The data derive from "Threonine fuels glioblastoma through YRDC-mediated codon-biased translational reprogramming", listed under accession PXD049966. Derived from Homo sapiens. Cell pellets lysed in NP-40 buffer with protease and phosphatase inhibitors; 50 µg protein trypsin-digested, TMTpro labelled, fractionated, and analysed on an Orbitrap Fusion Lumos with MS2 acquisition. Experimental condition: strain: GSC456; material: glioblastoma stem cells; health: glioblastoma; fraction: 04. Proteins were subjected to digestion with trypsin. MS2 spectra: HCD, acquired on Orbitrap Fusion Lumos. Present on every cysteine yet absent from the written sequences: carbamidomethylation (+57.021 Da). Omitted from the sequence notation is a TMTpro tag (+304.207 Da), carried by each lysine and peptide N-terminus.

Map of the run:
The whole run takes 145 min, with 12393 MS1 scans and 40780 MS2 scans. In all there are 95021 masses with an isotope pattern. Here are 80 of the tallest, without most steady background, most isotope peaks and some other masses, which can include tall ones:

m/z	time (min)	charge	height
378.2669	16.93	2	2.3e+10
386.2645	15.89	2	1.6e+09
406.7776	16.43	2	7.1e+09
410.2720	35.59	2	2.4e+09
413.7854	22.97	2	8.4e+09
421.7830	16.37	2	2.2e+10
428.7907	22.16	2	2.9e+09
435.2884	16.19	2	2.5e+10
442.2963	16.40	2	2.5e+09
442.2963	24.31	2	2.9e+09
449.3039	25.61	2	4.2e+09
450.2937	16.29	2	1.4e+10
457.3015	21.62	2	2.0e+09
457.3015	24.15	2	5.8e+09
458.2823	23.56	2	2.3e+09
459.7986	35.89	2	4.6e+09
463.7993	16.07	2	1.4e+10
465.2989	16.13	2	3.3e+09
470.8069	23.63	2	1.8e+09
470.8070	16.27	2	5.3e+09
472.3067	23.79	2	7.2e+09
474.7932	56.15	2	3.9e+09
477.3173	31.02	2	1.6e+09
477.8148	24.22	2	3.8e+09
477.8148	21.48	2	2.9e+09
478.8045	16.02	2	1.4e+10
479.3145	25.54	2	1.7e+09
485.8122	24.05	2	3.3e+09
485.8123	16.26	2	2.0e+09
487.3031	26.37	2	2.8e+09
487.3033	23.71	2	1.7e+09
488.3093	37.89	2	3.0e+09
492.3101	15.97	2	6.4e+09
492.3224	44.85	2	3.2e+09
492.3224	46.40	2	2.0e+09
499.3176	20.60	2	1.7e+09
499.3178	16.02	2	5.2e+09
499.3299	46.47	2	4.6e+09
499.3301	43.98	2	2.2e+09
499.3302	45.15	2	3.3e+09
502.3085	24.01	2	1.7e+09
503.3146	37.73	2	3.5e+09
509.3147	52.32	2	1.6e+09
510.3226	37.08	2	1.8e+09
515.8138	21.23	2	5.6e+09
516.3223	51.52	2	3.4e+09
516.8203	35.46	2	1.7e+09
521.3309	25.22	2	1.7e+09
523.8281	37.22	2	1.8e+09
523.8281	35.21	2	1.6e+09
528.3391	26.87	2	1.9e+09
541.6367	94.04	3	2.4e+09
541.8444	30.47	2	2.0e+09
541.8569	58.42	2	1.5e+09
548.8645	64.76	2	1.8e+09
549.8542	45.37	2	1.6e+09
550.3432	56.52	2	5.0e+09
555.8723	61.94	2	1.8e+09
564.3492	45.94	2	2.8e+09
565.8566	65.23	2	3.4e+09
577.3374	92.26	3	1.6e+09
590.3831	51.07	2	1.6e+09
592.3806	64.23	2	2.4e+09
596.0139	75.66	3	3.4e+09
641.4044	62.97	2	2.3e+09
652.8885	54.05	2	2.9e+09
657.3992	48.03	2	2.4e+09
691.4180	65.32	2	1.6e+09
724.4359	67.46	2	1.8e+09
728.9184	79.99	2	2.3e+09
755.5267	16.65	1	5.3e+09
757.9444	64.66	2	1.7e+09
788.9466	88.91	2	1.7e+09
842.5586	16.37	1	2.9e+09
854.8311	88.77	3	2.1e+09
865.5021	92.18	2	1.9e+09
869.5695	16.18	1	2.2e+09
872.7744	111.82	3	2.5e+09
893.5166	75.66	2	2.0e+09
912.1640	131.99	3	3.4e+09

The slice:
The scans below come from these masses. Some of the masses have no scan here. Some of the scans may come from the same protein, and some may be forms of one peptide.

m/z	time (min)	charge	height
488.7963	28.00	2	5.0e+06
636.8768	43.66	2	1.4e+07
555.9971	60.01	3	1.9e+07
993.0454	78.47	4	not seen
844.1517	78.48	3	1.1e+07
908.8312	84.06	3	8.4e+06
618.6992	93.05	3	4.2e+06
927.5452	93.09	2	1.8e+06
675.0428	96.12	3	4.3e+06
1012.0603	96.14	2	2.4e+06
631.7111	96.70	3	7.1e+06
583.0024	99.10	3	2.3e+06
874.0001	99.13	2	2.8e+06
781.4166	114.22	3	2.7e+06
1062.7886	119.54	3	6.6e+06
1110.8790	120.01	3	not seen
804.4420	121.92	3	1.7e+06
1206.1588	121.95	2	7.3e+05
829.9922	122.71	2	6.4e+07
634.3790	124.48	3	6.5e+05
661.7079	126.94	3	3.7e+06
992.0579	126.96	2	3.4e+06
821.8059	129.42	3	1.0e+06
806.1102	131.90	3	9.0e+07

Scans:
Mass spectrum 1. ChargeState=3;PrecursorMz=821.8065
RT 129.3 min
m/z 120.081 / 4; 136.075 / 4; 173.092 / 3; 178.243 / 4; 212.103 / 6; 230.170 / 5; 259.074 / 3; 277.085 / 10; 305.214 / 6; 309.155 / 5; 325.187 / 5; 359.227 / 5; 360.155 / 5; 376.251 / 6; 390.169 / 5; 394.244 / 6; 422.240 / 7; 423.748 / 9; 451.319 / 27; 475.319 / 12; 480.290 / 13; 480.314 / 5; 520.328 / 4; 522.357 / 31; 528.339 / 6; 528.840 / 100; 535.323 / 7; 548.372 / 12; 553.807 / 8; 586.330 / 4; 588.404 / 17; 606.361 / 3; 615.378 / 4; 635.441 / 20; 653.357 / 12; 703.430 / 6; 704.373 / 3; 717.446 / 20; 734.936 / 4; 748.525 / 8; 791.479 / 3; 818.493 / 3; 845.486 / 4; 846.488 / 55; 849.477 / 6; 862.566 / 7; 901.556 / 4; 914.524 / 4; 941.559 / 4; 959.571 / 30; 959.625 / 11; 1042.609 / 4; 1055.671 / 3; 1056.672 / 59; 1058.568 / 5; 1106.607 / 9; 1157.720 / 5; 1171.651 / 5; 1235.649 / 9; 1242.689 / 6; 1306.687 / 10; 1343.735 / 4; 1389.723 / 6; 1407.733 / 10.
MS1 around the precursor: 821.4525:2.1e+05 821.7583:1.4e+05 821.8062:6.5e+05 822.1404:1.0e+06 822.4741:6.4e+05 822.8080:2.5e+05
Candidate peptides:
  AVLEELM(ox)EATPPNLLAK 99%
From: Serine/threonine-protein kinase SMG1 (SMG1, Q96Q15)
Annotated peaks:
| m/z | ion |
|---|---|
| 173.092 | internal AT |
| 212.103 | internal PN |
| 259.074 | internal M(ox)E-H2O |
| 277.085 | internal M(ox)E |
| 305.214 | cleaved tag |
| 309.155 | internal PPN |
| 325.187 | internal PNL |
| 376.251 | b1+ |
| 390.169 | internal ELM(ox) |
| 422.240 | internal PPNL |
| 451.319 | y1+ |
| 475.319 | b2+ |
| 480.314 | y6++ |
| 520.328 | y7-NH3++ |
| 522.357 | y2+ |
| 528.840 | y7++ |
| 535.323 | internal PPNLL |
| 588.404 | b3+ |
| 606.361 | internal PPNLLA |
| 635.441 | y3+ |
| 717.446 | b4+ |
| 748.525 | y4+ |
| 818.493 | a5+ |
| 846.488 | b5+ |
| 862.566 | y5+ |
| 941.559 | b6-H2O+ |
| 959.571 | b6+ |
| 959.625 | y6+ |
| 1042.609 | b7-CH4SO+ |
| 1056.672 | y7+ |
| 1106.607 | b7+ |
| 1157.720 | y8+ |
| 1171.651 | b8-CH4SO+ |
| 1235.649 | b8+ |
| 1242.689 | b9-CH4SO+ |
| 1306.687 | b9+ |
| 1343.735 | b10-CH4SO+ |
| 1389.723 | b10-H2O+ |
| 1407.733 | b10+ |

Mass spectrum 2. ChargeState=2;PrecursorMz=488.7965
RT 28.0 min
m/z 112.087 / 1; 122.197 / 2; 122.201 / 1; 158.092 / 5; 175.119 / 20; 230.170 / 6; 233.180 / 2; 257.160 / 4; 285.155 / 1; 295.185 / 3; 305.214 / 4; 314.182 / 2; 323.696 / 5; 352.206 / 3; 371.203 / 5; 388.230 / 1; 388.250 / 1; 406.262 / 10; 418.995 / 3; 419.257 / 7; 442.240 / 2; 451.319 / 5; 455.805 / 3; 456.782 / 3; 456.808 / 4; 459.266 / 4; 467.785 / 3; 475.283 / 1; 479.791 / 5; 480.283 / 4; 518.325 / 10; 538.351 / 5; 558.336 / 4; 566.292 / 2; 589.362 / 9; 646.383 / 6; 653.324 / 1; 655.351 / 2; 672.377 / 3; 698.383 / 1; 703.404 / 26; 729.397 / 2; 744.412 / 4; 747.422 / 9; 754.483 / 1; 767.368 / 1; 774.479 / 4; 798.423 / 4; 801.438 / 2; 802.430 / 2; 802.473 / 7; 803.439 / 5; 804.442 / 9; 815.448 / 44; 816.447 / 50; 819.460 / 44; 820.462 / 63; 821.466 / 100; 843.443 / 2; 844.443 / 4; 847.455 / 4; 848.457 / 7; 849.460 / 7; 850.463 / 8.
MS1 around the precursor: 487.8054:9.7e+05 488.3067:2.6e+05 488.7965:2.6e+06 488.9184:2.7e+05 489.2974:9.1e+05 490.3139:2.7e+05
Candidate peptides:
  NVAGGVR 99%
From: Mitochondrial Rho GTPase 2 (RHOT2, Q8IXI1)
Annotated peaks:
| m/z | ion |
|---|---|
| 112.087 | imm. R-NH3 |
| 158.092 | y1-NH3+ |
| 175.119 | y1+ |
| 257.160 | y2-NH3+ |
| 285.155 | internal VAGG |
| 305.214 | cleaved tag |
| 314.182 | y3-NH3+ |
| 371.203 | y4-NH3+ |
| 388.230 | y4+ |
| 419.257 | b1+ |
| 442.240 | y5-NH3+ |
| 459.266 | y5+ |
| 479.791 | precursor-H2O++ |
| 480.283 | precursor-NH3++ |
| 518.325 | b2+ |
| 558.336 | y6+ |
| 589.362 | b3+ |
| 646.383 | b4+ |
| 703.404 | b5+ |
| 774.479 | a6+ |
| 802.473 | b6+ |

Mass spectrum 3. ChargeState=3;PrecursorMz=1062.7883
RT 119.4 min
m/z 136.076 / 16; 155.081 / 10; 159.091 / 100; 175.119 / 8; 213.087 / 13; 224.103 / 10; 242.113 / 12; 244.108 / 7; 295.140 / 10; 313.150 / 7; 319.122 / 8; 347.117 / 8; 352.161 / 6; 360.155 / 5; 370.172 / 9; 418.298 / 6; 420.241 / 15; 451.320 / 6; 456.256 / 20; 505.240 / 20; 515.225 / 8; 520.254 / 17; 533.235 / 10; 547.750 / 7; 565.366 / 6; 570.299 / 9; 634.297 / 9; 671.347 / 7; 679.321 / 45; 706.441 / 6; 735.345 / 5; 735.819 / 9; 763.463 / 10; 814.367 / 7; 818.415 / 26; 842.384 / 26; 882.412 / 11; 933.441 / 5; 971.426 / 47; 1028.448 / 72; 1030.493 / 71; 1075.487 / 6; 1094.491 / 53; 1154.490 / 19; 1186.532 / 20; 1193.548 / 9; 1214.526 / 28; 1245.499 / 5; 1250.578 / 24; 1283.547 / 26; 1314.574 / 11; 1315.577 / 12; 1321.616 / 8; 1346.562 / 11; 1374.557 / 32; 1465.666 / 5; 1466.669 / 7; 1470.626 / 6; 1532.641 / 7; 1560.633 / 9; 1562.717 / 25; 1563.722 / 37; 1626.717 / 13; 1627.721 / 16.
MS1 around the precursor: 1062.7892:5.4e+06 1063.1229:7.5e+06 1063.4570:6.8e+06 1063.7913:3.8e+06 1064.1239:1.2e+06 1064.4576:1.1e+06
Candidate peptides:
  DGSDYEGWCWPGSAGYPDFTNPTM(ox)R 99%
From: Neutral alpha-glucosidase AB (GANAB, Q14697)
Annotated peaks:
| m/z | ion |
|---|---|
| 136.076 | imm. Y |
| 155.081 | internal PG |
| 159.091 | imm. W |
| 175.119 | y1+ |
| 213.087 | internal PD |
| 224.103 | internal PGS-H2O |
| 242.113 | internal PGS |
| 244.108 | internal GW |
| 295.140 | internal TNP-H2O |
| 313.150 | internal TNP |
| 319.122 | internal WC-CO |
| 347.117 | internal WC |
| 360.155 | internal PDF |
| 370.172 | internal PGSAG |
| 420.241 | b1+ |
| 456.256 | y4-CH4SO+ |
| 520.254 | y4+ |
| 533.235 | internal PGSAGY |
| 547.750 | y9++ |
| 570.299 | y5-CH4SO+ |
| 634.297 | y5+ |
| 671.347 | y6-CH4SO+ |
| 679.321 | b4+ |
| 735.345 | y6+ |
| 818.415 | y7-CH4SO+ |
| 842.384 | b5+ |
| 882.412 | y7+ |
| 933.441 | y8-CH4SO+ |
| 971.426 | b6+ |
| 1028.448 | b7+ |
| 1030.493 | y9-CH4SO+ |
| 1094.491 | y9+ |
| 1186.532 | a8+ |
| 1214.526 | b8+ |
| 1250.578 | y11-CH4SO+ |
| 1314.574 | y11+ |
| 1315.577 | y11+ 13C |
| 1321.616 | y12-CH4SO+ |
| 1346.562 | a9+ |
| 1374.557 | b9+ |
| 1465.666 | y14-CH4SO+ |
| 1466.669 | y14-CH4SO+ 13C |
| 1532.641 | a10+ |
| 1560.633 | b10+ |
| 1562.717 | y15-CH4SO+ |
| 1563.722 | y15-CH4SO+ 13C |
| 1626.717 | y15+ |
| 1627.721 | y15+ 13C |

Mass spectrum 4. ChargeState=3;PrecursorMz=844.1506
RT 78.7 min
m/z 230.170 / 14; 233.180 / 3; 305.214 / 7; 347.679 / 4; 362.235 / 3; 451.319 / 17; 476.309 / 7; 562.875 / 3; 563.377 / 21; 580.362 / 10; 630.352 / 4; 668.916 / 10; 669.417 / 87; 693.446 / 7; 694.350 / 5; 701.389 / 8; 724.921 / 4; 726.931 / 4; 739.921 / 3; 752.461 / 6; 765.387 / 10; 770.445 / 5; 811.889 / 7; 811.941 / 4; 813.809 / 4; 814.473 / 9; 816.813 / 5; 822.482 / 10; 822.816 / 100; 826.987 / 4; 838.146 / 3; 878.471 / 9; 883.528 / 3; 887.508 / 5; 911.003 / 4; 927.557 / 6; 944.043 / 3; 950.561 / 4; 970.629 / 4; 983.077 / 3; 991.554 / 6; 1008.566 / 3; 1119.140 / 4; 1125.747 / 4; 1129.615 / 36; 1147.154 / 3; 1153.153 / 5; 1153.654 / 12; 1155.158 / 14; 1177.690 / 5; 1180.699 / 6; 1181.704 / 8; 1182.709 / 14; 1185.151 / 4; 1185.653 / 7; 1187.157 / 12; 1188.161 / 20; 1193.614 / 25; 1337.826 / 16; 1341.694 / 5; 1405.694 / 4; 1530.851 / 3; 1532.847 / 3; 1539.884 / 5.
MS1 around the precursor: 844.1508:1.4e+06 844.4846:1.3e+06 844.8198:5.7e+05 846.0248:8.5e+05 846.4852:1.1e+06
Candidate peptides:
  GGM(ox)GAALLSDPDKIEK 99%
From: tRNA-dihydrouridine(20) synthase [NAD(P)+]-like (DUS2, Q9NX74)
Annotated peaks:
| m/z | ion |
|---|---|
| 305.214 | cleaved tag |
| 362.235 | b1+ |
| 451.319 | y1+ |
| 563.377 | y4++ |
| 580.362 | y2+ |
| 630.352 | b5-CH4SO+ |
| 669.417 | y6++ |
| 693.446 | y3+ |
| 694.350 | b5+ |
| 701.389 | b6-CH4SO+ |
| 726.931 | y7++ |
| 765.387 | b6+ |
| 770.445 | y8++ |
| 814.473 | b7-CH4SO+ |
| 822.816 | precursor-CH4SO+++ |
| 826.987 | y9++ |
| 838.146 | precursor-H2O+++ |
| 878.471 | b7+ |
| 883.528 | y10++ |
| 927.557 | b8-CH4SO+ |
| 983.077 | y13++ |
| 991.554 | b8+ |
| 1125.747 | y4+ |
| 1129.615 | b10-CH4SO+ |
| 1193.614 | b10+ |
| 1337.826 | y6+ |
| 1341.694 | b12-CH4SO+ |
| 1405.694 | b12+ |
| 1539.884 | y8+ |

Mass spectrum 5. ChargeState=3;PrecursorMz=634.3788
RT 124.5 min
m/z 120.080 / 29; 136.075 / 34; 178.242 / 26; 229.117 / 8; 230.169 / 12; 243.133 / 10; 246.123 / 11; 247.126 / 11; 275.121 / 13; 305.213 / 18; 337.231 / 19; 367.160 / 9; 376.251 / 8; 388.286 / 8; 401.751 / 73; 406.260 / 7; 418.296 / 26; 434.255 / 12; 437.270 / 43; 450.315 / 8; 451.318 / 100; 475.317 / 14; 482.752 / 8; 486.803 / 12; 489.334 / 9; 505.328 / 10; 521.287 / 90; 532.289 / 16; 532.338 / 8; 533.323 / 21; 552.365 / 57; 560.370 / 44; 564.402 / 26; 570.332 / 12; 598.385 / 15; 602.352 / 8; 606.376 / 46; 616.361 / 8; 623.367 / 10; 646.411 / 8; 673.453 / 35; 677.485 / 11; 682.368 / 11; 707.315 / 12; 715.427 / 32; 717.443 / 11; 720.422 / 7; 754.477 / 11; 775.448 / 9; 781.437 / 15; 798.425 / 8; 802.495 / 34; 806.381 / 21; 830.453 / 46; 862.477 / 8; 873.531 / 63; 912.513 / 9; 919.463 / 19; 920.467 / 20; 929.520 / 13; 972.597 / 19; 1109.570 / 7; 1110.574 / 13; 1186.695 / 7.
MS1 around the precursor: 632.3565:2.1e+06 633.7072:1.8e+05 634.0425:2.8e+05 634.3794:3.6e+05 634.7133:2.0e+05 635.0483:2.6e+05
Candidate peptides:
  IAALEAVVDYTK 99%
From: Transcription initiation factor TFIID subunit 2 (TAF2, Q6P1X5)
Annotated peaks:
| m/z | ion |
|---|---|
| 136.075 | imm. Y |
| 305.213 | cleaved tag |
| 418.296 | b1+ |
| 451.318 | y1+ |
| 489.334 | b2+ |
| 552.365 | y2+ |
| 560.370 | b3+ |
| 673.453 | b4+ |
| 715.427 | y3+ |
| 802.495 | b5+ |
| 830.453 | y4+ |
| 873.531 | b6+ |
| 929.520 | y5+ |
| 972.597 | b7+ |
| 1186.695 | b9+ |

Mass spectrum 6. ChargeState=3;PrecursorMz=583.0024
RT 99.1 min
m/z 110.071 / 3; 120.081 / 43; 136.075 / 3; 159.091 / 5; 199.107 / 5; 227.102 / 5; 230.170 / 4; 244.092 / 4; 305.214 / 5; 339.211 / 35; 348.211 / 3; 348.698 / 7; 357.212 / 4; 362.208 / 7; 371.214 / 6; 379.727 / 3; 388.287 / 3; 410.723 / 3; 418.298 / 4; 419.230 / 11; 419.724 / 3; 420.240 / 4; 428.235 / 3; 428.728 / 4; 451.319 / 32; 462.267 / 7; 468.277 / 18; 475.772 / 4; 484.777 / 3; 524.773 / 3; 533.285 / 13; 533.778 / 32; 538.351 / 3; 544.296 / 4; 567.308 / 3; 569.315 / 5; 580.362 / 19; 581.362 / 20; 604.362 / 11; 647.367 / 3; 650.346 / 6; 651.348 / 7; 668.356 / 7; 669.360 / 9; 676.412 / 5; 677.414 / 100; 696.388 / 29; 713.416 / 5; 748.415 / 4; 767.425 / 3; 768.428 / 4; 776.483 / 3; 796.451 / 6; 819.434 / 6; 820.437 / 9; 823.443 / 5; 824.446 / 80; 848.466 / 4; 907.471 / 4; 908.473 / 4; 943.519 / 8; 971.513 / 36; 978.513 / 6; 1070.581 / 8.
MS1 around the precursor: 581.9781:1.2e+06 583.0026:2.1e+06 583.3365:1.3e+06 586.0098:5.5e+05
Candidate peptides:
  YLDQFVPEK 99%
From: Poly(ADP-ribose) glycohydrolase (PARG, Q86W56)
Annotated peaks:
| m/z | ion |
|---|---|
| 120.081 | imm. F |
| 136.075 | imm. Y |
| 199.107 | internal PE-CO |
| 227.102 | internal PE |
| 244.092 | internal DQ |
| 305.214 | cleaved tag |
| 339.211 | y3++ |
| 451.319 | y1+ |
| 468.277 | b1+ |
| 580.362 | y2+ |
| 581.362 | b2+ |
| 677.414 | y3+ |
| 696.388 | b3+ |
| 776.483 | y4+ |
| 796.451 | a4+ |
| 824.446 | b4+ |
| 943.519 | a5+ |
| 971.513 | b5+ |
| 1070.581 | b6+ |

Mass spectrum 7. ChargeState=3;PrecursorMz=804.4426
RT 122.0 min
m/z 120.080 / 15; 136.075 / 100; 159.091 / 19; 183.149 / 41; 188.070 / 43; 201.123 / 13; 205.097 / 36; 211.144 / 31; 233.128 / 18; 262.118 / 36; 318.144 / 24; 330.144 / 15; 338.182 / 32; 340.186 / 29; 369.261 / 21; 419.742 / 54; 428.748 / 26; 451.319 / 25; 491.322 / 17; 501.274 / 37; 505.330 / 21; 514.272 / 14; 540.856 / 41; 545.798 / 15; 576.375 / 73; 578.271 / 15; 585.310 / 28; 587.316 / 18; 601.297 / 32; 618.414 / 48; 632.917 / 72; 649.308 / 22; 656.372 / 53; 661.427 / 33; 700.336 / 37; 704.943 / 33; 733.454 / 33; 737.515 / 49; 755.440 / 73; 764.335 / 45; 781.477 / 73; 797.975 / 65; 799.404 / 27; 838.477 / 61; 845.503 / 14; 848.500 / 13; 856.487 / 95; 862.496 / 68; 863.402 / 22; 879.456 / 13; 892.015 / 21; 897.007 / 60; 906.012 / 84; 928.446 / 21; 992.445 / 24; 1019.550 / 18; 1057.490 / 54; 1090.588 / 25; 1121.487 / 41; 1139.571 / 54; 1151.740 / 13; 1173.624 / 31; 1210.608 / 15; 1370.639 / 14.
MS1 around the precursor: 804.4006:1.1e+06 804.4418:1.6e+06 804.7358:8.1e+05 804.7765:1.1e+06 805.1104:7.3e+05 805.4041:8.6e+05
Candidate peptides:
  KPFVALGSGEESPLEGW 99%
From: tRNA-dihydrouridine(20) synthase [NAD(P)+]-like (DUS2, Q9NX74)
Annotated peaks:
| m/z | ion |
|---|---|
| 120.080 | imm. F |
| 159.091 | imm. W |
| 205.097 | y1+ |
| 262.118 | y2+ |
| 340.186 | internal PLE |
| 369.261 | b1++ |
| 491.322 | b3++ |
| 540.856 | b4++ |
| 576.375 | b5++ |
| 601.297 | y5+ |
| 632.917 | b6++ |
| 661.427 | b7++ |
| 704.943 | b8++ |
| 733.454 | b9++ |
| 737.515 | b1+ |
| 797.975 | b10++ |
| 862.496 | b11++ |
| 897.007 | b12-H2O++ |
| 906.012 | b12++ |
| 1151.740 | b5+ |

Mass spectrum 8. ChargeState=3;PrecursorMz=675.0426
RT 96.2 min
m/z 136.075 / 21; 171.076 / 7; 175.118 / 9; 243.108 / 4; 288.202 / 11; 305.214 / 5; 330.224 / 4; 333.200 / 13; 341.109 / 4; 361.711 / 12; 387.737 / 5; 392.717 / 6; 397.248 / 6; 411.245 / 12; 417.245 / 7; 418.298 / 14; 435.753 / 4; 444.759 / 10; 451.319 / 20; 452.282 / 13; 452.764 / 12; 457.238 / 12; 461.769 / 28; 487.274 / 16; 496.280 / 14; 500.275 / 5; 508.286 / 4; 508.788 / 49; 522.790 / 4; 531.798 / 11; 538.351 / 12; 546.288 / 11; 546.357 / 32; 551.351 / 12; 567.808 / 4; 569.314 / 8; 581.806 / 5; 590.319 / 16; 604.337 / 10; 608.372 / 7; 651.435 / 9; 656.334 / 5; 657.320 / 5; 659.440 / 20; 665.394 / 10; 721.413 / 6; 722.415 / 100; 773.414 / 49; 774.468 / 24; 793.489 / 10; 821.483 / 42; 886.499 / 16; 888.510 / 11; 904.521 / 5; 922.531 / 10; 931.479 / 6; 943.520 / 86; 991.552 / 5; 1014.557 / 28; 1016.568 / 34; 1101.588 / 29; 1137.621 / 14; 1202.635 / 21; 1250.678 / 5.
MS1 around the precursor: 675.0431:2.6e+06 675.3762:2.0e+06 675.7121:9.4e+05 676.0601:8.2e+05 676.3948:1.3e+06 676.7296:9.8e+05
Candidate peptides:
  FVGGGVTSAGLVQEEIR 99%
From: Poly(ADP-ribose) glycohydrolase (PARG, Q86W56)
Annotated peaks:
| m/z | ion |
|---|---|
| 175.118 | y1+ |
| 288.202 | y2+ |
| 305.214 | cleaved tag |
| 417.245 | y3+ |
| 452.282 | b1+ |
| 546.288 | y4+ |
| 551.351 | b2+ |
| 608.372 | b3+ |
| 656.334 | y5-H2O+ |
| 657.320 | y5-NH3+ |
| 665.394 | b4+ |
| 722.415 | b5+ |
| 773.414 | y6+ |
| 793.489 | a6+ |
| 821.483 | b6+ |
| 886.499 | y7+ |
| 904.521 | b7-H2O+ |
| 922.531 | b7+ |
| 943.520 | y8+ |
| 991.552 | b8-H2O+ |
| 1014.557 | y9+ |
| 1101.588 | y10+ |
| 1137.621 | b10+ |
| 1202.635 | y11+ |

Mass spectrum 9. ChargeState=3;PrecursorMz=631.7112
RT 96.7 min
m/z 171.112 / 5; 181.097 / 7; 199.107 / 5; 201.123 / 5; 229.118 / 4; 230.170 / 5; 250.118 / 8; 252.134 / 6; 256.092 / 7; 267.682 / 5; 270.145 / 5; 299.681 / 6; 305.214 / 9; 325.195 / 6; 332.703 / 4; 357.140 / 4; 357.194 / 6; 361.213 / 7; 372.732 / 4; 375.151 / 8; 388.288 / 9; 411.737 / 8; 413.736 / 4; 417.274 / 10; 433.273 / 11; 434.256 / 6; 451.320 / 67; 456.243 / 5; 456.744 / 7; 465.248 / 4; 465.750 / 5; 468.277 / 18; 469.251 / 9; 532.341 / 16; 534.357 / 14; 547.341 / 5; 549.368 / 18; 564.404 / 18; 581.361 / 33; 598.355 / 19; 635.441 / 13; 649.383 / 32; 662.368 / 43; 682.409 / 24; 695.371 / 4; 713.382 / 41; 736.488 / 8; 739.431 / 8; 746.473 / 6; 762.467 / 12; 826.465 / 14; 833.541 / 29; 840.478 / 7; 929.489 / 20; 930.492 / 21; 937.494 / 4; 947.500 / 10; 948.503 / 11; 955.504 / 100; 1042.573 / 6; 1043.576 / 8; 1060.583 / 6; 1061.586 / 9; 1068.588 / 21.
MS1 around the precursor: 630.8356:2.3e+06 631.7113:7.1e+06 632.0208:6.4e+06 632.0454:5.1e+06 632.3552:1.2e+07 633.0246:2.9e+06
Candidate peptides:
  EIDPTSIPTAIK 99%
From: Serine/Arginine-related protein 53 (RSRC1, Q96IZ7)
Annotated peaks:
| m/z | ion |
|---|---|
| 252.134 | internal PTA-H2O |
| 270.145 | internal PTA |
| 305.214 | cleaved tag |
| 417.274 | y5++ |
| 434.256 | b1+ |
| 451.320 | y1+ |
| 547.341 | b2+ |
| 564.404 | y2+ |
| 635.441 | y3+ |
| 662.368 | b3+ |
| 736.488 | y4+ |
| 833.541 | y5+ |
| 929.489 | b6-H2O+ |
| 930.492 | b6-H2O+ 13C |
| 947.500 | b6+ |
| 948.503 | b6+ 13C |
| 1042.573 | b7-H2O+ |
| 1043.576 | b7-H2O+ 13C |
| 1060.583 | b7+ |
Apparently also in the isolation window: YITGTDILDM(ox)K [z=3] - b2+ 581.361, y2+ 598.355, b3+ 682.409, y3+ 713.382, b4+ 739.431, y4+ 826.465, b5+ 840.478, b6+ 955.504, b7+ 1068.588

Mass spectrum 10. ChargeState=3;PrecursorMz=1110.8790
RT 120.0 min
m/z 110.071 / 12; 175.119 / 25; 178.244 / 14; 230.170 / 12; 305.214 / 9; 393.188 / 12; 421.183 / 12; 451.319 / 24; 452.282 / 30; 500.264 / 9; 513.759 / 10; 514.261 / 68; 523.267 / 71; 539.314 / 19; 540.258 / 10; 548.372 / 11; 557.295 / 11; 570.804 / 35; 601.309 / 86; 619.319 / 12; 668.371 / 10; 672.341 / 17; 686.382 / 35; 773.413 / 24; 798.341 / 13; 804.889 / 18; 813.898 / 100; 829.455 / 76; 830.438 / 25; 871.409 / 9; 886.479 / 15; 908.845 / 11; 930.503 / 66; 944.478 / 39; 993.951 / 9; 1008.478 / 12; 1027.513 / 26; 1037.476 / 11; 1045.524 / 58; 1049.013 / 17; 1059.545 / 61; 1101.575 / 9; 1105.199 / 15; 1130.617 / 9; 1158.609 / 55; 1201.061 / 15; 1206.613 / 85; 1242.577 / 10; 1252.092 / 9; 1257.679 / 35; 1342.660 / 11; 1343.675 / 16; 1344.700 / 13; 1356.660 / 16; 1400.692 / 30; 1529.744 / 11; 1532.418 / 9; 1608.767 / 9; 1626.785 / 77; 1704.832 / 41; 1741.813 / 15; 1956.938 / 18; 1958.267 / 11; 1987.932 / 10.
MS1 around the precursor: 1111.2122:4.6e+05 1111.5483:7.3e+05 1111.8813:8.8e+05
Candidate peptides:
  FSFSGNTLVSSSADPEGHFETPIW(ox)IER 70%
  another sequence or form 30%
From: Neutral alpha-glucosidase AB (GANAB, Q14697), if the peptide is right
Annotated peaks:
| m/z | ion |
|---|---|
| 110.071 | imm. H |
| 175.119 | y1+ |
| 305.214 | cleaved tag |
| 421.183 | internal PEGH |
| 452.282 | b1+ |
| 514.261 | internal TPIW(ox) |
| 539.314 | b2+ |
| 601.309 | y4-H2O+ |
| 619.319 | y4+ |
| 668.371 | b3-H2O+ |
| 672.341 | y10++ |
| 686.382 | b3+ |
| 773.413 | b4+ |
| 804.889 | y13-H2O++ |
| 813.898 | y13++ |
| 829.455 | y6+ |
| 830.438 | b5+ |
| 871.409 | y14++ |
| 930.503 | y7+ |
| 944.478 | b6+ |
| 1027.513 | b7-H2O+ |
| 1037.476 | y18++ |
| 1045.524 | b7+ |
| 1059.545 | y8+ |
| 1105.199 | precursor-NH3+++ |
| 1130.617 | a8+ |
| 1158.609 | b8+ |
| 1201.061 | b20++ |
| 1206.613 | y9+ |
| 1242.577 | b21-H2O++ |
| 1257.679 | b9+ |
| 1343.675 | y10+ |
| 1344.700 | b10+ |
| 1356.660 | b23++ |
| 1400.692 | y11+ |
| 1529.744 | y12+ |
| 1608.767 | y13-H2O+ |
| 1626.785 | y13+ |
| 1704.832 | b14+ |
| 1741.813 | y14+ |

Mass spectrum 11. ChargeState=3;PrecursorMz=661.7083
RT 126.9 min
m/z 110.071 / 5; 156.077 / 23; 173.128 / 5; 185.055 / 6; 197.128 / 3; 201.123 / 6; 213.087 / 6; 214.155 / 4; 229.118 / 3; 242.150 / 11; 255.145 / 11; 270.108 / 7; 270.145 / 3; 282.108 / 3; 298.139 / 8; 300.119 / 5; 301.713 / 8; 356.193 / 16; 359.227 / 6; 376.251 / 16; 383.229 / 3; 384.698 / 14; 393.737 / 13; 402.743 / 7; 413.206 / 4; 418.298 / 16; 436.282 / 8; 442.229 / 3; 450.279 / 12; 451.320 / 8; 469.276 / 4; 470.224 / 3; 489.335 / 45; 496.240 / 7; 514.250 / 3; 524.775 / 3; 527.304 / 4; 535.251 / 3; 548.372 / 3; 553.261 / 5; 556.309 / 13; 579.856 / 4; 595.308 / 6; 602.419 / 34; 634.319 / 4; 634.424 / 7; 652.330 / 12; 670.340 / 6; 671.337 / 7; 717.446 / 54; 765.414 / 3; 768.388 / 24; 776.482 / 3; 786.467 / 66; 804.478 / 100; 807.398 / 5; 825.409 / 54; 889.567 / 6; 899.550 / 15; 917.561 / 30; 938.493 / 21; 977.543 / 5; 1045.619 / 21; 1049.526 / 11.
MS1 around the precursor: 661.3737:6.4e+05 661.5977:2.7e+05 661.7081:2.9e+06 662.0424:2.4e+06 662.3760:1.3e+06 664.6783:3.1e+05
Candidate peptides:
  ALLDSLQLGPDSLTVH 99%
From: Neutral alpha-glucosidase AB (GANAB, Q14697)
Annotated peaks:
| m/z | ion |
|---|---|
| 110.071 | imm. H |
| 156.077 | y1+ |
| 173.128 | internal SL-CO |
| 201.123 | internal SL |
| 213.087 | internal PD |
| 214.155 | internal LQ-CO |
| 229.118 | internal LD |
| 242.150 | internal LQ |
| 255.145 | y2+ |
| 270.108 | internal GPD |
| 282.108 | internal PDS-H2O |
| 300.119 | internal PDS |
| 356.193 | y3+ |
| 376.251 | b1+ |
| 384.698 | y7++ |
| 413.206 | y8++ |
| 469.276 | y4+ |
| 489.335 | b2+ |
| 514.250 | internal PDSLT |
| 524.775 | y10-H2O++ |
| 556.309 | y5+ |
| 602.419 | b3+ |
| 671.337 | y6+ |
| 717.446 | b4+ |
| 768.388 | y7+ |
| 776.482 | a5+ |
| 786.467 | b5-H2O+ |
| 804.478 | b5+ |
| 807.398 | y8-H2O+ |
| 825.409 | y8+ |
| 889.567 | a6+ |
| 899.550 | b6-H2O+ |
| 917.561 | b6+ |
| 938.493 | y9+ |
| 1045.619 | b7+ |
| 1049.526 | y10-NH3+ |

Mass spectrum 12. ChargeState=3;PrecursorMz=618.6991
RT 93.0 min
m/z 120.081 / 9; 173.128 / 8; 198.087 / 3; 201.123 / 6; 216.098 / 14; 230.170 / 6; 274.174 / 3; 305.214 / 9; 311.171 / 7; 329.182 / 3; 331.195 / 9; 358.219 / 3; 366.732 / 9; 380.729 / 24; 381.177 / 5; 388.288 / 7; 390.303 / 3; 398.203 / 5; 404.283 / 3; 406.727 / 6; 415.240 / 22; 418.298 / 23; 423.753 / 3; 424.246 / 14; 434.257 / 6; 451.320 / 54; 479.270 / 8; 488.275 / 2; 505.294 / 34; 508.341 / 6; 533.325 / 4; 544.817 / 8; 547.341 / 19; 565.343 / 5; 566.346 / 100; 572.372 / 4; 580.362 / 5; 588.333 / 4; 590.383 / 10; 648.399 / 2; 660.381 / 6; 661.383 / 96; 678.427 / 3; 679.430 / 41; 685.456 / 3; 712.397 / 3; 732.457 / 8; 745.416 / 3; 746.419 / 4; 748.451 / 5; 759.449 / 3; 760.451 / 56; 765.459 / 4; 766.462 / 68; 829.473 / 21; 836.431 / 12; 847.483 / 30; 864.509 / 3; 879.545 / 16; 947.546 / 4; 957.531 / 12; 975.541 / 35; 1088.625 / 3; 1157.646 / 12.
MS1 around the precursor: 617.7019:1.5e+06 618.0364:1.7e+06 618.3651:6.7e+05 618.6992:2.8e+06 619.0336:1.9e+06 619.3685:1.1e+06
Candidate peptides:
  LENVSQLSLDK 99%
From: Poly(ADP-ribose) glycohydrolase (PARG, Q86W56)
Annotated peaks:
| m/z | ion |
|---|---|
| 173.128 | internal LS-CO |
| 198.087 | internal SQ-H2O |
| 201.123 | internal LS |
| 216.098 | internal SQ |
| 305.214 | cleaved tag |
| 311.171 | internal SQL-H2O |
| 329.182 | internal SQL |
| 390.303 | a1+ |
| 418.298 | b1+ |
| 451.320 | y1+ |
| 547.341 | b2+ |
| 566.346 | y2+ |
| 661.383 | b3+ |
| 679.430 | y3+ |
| 732.457 | a4+ |
| 748.451 | y4-H2O+ |
| 760.451 | b4+ |
| 766.462 | y4+ |
| 829.473 | b5-H2O+ |
| 847.483 | b5+ |
| 879.545 | y5+ |
| 947.546 | a6+ |
| 957.531 | b6-H2O+ |
| 975.541 | b6+ |
| 1088.625 | b7+ |
| 1157.646 | b8-H2O+ |

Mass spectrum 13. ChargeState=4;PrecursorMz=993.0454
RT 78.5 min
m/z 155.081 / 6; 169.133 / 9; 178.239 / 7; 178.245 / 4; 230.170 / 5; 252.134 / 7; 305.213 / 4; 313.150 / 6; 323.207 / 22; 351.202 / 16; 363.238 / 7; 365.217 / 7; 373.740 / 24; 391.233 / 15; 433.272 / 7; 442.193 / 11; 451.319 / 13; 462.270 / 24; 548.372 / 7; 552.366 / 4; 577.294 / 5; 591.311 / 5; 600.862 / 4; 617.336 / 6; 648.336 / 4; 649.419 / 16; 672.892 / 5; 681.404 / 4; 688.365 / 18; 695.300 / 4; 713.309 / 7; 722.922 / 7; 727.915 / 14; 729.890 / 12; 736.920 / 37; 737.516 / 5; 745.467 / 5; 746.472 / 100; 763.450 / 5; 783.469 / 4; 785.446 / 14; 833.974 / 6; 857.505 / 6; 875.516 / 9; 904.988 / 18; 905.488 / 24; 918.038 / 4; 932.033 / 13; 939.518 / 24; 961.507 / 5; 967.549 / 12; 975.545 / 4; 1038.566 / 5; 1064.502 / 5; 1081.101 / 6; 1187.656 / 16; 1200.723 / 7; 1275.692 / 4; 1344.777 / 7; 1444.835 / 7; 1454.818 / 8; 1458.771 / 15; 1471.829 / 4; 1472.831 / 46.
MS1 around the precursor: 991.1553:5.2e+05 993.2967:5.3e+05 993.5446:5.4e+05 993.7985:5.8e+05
Candidate peptides: no peptide assigned
Some peaks fit a peptide that may have been co-isolated: KYGGSVGSQPPPVAPEPGPVPSSPSQEPPTK [z=4] - y1+ 451.319, y2+ 552.366, y3+ 649.419, y4+ 746.472, y5+ 875.516, y8+ 1187.656, b6+ 1200.723, b8+ 1344.777, y11+ 1458.771, b9+ 1472.831

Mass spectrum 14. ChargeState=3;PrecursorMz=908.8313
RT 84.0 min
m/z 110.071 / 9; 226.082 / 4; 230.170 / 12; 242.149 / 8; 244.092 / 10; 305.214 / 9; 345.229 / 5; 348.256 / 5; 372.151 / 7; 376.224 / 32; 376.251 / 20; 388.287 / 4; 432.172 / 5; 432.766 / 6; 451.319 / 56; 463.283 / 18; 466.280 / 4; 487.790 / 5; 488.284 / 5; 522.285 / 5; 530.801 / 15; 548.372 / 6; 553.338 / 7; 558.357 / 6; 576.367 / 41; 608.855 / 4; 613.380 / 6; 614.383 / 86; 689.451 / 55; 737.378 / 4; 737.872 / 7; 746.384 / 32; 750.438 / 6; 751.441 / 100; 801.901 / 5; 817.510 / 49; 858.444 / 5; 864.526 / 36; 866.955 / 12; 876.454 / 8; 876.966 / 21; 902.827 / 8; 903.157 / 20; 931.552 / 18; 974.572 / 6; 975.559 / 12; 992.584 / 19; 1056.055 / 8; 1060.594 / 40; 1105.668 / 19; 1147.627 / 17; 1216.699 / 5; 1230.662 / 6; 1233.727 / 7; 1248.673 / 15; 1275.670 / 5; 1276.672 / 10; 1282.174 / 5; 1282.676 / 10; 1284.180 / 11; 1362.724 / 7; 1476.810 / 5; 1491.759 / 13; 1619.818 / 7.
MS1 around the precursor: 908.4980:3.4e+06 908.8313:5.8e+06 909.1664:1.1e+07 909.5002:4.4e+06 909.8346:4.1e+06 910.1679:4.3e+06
Candidate peptides:
  ASLLQNESTNEQLQIHYK 99%
From: COP9 signalosome complex subunit 4 (COPS4, Q9BT78)
Annotated peaks:
| m/z | ion |
|---|---|
| 110.071 | imm. H |
| 226.082 | internal NE-H2O |
| 242.149 | internal LQ |
| 244.092 | internal NE |
| 305.214 | cleaved tag |
| 348.256 | a1+ |
| 372.151 | internal QNE |
| 376.224 | y3++ |
| 376.251 | b1+ |
| 432.172 | internal NEST |
| 432.766 | y4++ |
| 451.319 | y1+ |
| 463.283 | b2+ |
| 488.284 | y5-NH3++ |
| 548.372 | a3+ |
| 553.338 | y6++ |
| 558.357 | b3-H2O+ |
| 576.367 | b3+ |
| 608.855 | y7-NH3++ |
| 614.383 | y2+ |
| 689.451 | b4+ |
| 751.441 | y3+ |
| 817.510 | b5+ |
| 864.526 | y4+ |
| 902.827 | precursor-H2O+++ |
| 903.157 | precursor-NH3+++ |
| 931.552 | b6+ |
| 975.559 | y5-NH3+ |
| 992.584 | y5+ |
| 1056.055 | b16++ |
| 1060.594 | b7+ |
| 1105.668 | y6+ |
| 1147.627 | b8+ |
| 1216.699 | y7-NH3+ |
| 1230.662 | b9-H2O+ |
| 1233.727 | y7+ |
| 1248.673 | b9+ |
| 1362.724 | b10+ |
| 1476.810 | y9+ |
| 1491.759 | b11+ |
| 1619.818 | b12+ |

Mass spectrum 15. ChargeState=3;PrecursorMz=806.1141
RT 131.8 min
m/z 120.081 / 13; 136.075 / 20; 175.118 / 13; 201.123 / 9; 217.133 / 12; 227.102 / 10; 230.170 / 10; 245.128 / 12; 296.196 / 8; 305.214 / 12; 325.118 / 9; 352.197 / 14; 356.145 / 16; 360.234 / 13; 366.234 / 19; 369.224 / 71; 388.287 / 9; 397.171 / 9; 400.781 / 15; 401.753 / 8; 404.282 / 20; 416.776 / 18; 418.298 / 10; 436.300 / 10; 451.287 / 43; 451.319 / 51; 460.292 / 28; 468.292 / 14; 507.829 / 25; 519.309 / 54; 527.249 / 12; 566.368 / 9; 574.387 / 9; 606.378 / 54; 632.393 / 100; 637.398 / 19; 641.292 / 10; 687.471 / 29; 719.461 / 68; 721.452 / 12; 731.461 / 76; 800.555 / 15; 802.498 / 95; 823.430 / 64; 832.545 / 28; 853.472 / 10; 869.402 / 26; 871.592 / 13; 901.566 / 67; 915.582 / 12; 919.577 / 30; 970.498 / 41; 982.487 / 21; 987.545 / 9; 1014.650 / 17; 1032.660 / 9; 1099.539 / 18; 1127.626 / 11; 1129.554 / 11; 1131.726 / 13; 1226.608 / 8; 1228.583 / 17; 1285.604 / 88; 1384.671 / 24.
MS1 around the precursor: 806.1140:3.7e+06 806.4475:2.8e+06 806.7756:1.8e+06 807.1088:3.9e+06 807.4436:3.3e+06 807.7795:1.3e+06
Candidate peptides:
  TSLILSLVGEEFPEEVPPR 99%
From: Mitochondrial Rho GTPase 2 (RHOT2, Q8IXI1)
Annotated peaks:
| m/z | ion |
|---|---|
| 120.081 | imm. F |
| 175.118 | y1+ |
| 201.123 | internal SL |
| 217.133 | internal FP-CO |
| 227.102 | internal PE |
| 245.128 | internal FP |
| 305.214 | cleaved tag |
| 352.197 | y3-NH3+ |
| 356.145 | internal PEE |
| 369.224 | y3+ |
| 468.292 | y4+ |
| 606.378 | b3+ |
| 719.461 | b4+ |
| 823.430 | y7+ |
| 832.545 | b5+ |
| 901.566 | b6-H2O+ |
| 919.577 | b6+ |
| 970.498 | y8+ |
| 1014.650 | b7-H2O+ |
| 1032.660 | b7+ |
| 1099.539 | y9+ |
| 1131.726 | b8+ |
| 1228.583 | y10+ |
| 1285.604 | y11+ |
| 1384.671 | y12+ |
Apparently also in the isolation window: VLGILAM(ox)IDEGETDWK [z=3] - y1+ 451.319, b3+ 574.387, y2+ 637.398, b4+ 687.471, b5+ 800.555, y4+ 853.472, b6+ 871.592

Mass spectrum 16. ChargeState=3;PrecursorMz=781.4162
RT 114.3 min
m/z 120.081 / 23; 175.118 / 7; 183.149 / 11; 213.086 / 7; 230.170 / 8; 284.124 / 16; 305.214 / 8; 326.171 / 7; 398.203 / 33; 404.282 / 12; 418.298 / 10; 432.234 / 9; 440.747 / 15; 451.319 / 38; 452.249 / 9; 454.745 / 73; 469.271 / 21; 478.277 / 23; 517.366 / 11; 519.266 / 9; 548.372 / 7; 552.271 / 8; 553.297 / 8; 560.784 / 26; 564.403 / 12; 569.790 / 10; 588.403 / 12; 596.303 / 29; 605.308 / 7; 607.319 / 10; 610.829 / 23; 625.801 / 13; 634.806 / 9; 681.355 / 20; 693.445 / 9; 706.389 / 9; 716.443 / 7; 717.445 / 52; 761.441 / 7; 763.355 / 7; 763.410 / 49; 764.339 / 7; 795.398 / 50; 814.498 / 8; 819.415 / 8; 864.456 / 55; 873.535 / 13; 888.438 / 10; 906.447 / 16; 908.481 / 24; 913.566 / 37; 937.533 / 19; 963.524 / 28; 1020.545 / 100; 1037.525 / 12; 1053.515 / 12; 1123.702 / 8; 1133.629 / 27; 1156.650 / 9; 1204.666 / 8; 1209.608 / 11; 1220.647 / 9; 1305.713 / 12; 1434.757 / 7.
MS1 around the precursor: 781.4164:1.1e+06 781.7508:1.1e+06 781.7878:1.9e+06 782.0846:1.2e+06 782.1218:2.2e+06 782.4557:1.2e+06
Candidate peptides:
  M(ox)TQNIETALGVTGVEGVFR 99%
From: Serine/threonine-protein kinase SMG1 (SMG1, Q96Q15)
Annotated peaks:
| m/z | ion |
|---|---|
| 120.081 | imm. F |
| 175.118 | y1+ |
| 305.214 | cleaved tag |
| 452.249 | b1+ |
| 478.277 | y4+ |
| 553.297 | b2+ |
| 607.319 | y5+ |
| 681.355 | b3+ |
| 706.389 | y6+ |
| 763.410 | y7+ |
| 795.398 | b4+ |
| 864.456 | y8+ |
| 908.481 | b5+ |
| 963.524 | y9+ |
| 1020.545 | y10+ |
| 1037.525 | b6+ |
| 1133.629 | y11+ |
| 1204.666 | y12+ |
| 1209.608 | b8+ |
| 1305.713 | y13+ |
| 1434.757 | y14+ |
Apparently also in the isolation window: VLAEPVPLPADPM(ox)ELK [z=3] - y1+ 451.319, b2+ 517.366, y2+ 564.403, b3+ 588.403, y3+ 693.445, b4+ 717.445, b5+ 814.498, b6+ 913.566, y5+ 937.533, b8+ 1123.702, y8+ 1220.647

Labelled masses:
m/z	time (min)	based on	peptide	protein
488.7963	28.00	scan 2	NVAGGVR	RHOT2
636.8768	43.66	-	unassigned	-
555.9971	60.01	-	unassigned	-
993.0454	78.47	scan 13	unassigned	-
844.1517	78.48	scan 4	GGM(ox)GAALLSDPDKIEK	DUS2
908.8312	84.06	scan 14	ASLLQNESTNEQLQIHYK	COPS4
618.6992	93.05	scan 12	LENVSQLSLDK	PARG
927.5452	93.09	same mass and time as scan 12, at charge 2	LENVSQLSLDK	PARG
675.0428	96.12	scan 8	FVGGGVTSAGLVQEEIR	PARG
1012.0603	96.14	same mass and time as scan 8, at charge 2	FVGGGVTSAGLVQEEIR	PARG
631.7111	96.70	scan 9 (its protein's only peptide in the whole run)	EIDPTSIPTAIK	RSRC1 (rests on one peptide)
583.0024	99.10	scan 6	YLDQFVPEK	PARG
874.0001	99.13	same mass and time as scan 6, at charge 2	YLDQFVPEK	PARG
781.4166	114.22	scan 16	M(ox)TQNIETALGVTGVEGVFR	SMG1
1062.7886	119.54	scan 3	DGSDYEGWCWPGSAGYPDFTNPTM(ox)R	GANAB
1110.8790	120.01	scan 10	FSFSGNTLVSSSADPEGHFETPIW(ox)IER (uncertain)	GANAB, if the peptide is right
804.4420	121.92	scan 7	KPFVALGSGEESPLEGW	DUS2
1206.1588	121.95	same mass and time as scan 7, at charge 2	KPFVALGSGEESPLEGW	DUS2
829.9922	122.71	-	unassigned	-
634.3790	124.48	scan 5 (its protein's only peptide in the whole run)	IAALEAVVDYTK	TAF2 (rests on one peptide)
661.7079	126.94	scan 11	ALLDSLQLGPDSLTVH	GANAB
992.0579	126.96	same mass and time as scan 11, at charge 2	ALLDSLQLGPDSLTVH	GANAB
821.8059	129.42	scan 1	AVLEELM(ox)EATPPNLLAK	SMG1
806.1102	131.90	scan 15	TSLILSLVGEEFPEEVPPR	RHOT2

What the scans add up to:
- Scans 1 and 16: 2 peptides of Serine/threonine-protein kinase SMG1 (SMG1, Q96Q15). These scans cover residues 2282-2298 and 2375-2393 of its 3661 residues.
- Scans 2 and 15: 2 peptides of Mitochondrial Rho GTPase 2 (RHOT2, Q8IXI1). These scans cover residues 18-36 and 236-242 of its 618 residues.
- Scans 3 and 11: 2 peptides of Neutral alpha-glucosidase AB (GANAB, Q14697). These scans cover residues 62-77 and 494-518 of its 944 residues. Scan 10 may belong here too.
- Scans 4 and 7: 2 peptides of tRNA-dihydrouridine(20) synthase [NAD(P)+]-like (DUS2, Q9NX74). These scans cover residues 124-139 and 477-493 of its 493 residues.
- Scans 6, 8 and 12: 3 peptides of Poly(ADP-ribose) glycohydrolase (PARG, Q86W56). These scans cover residues 126-136, 742-758 and 832-840 of its 976 residues.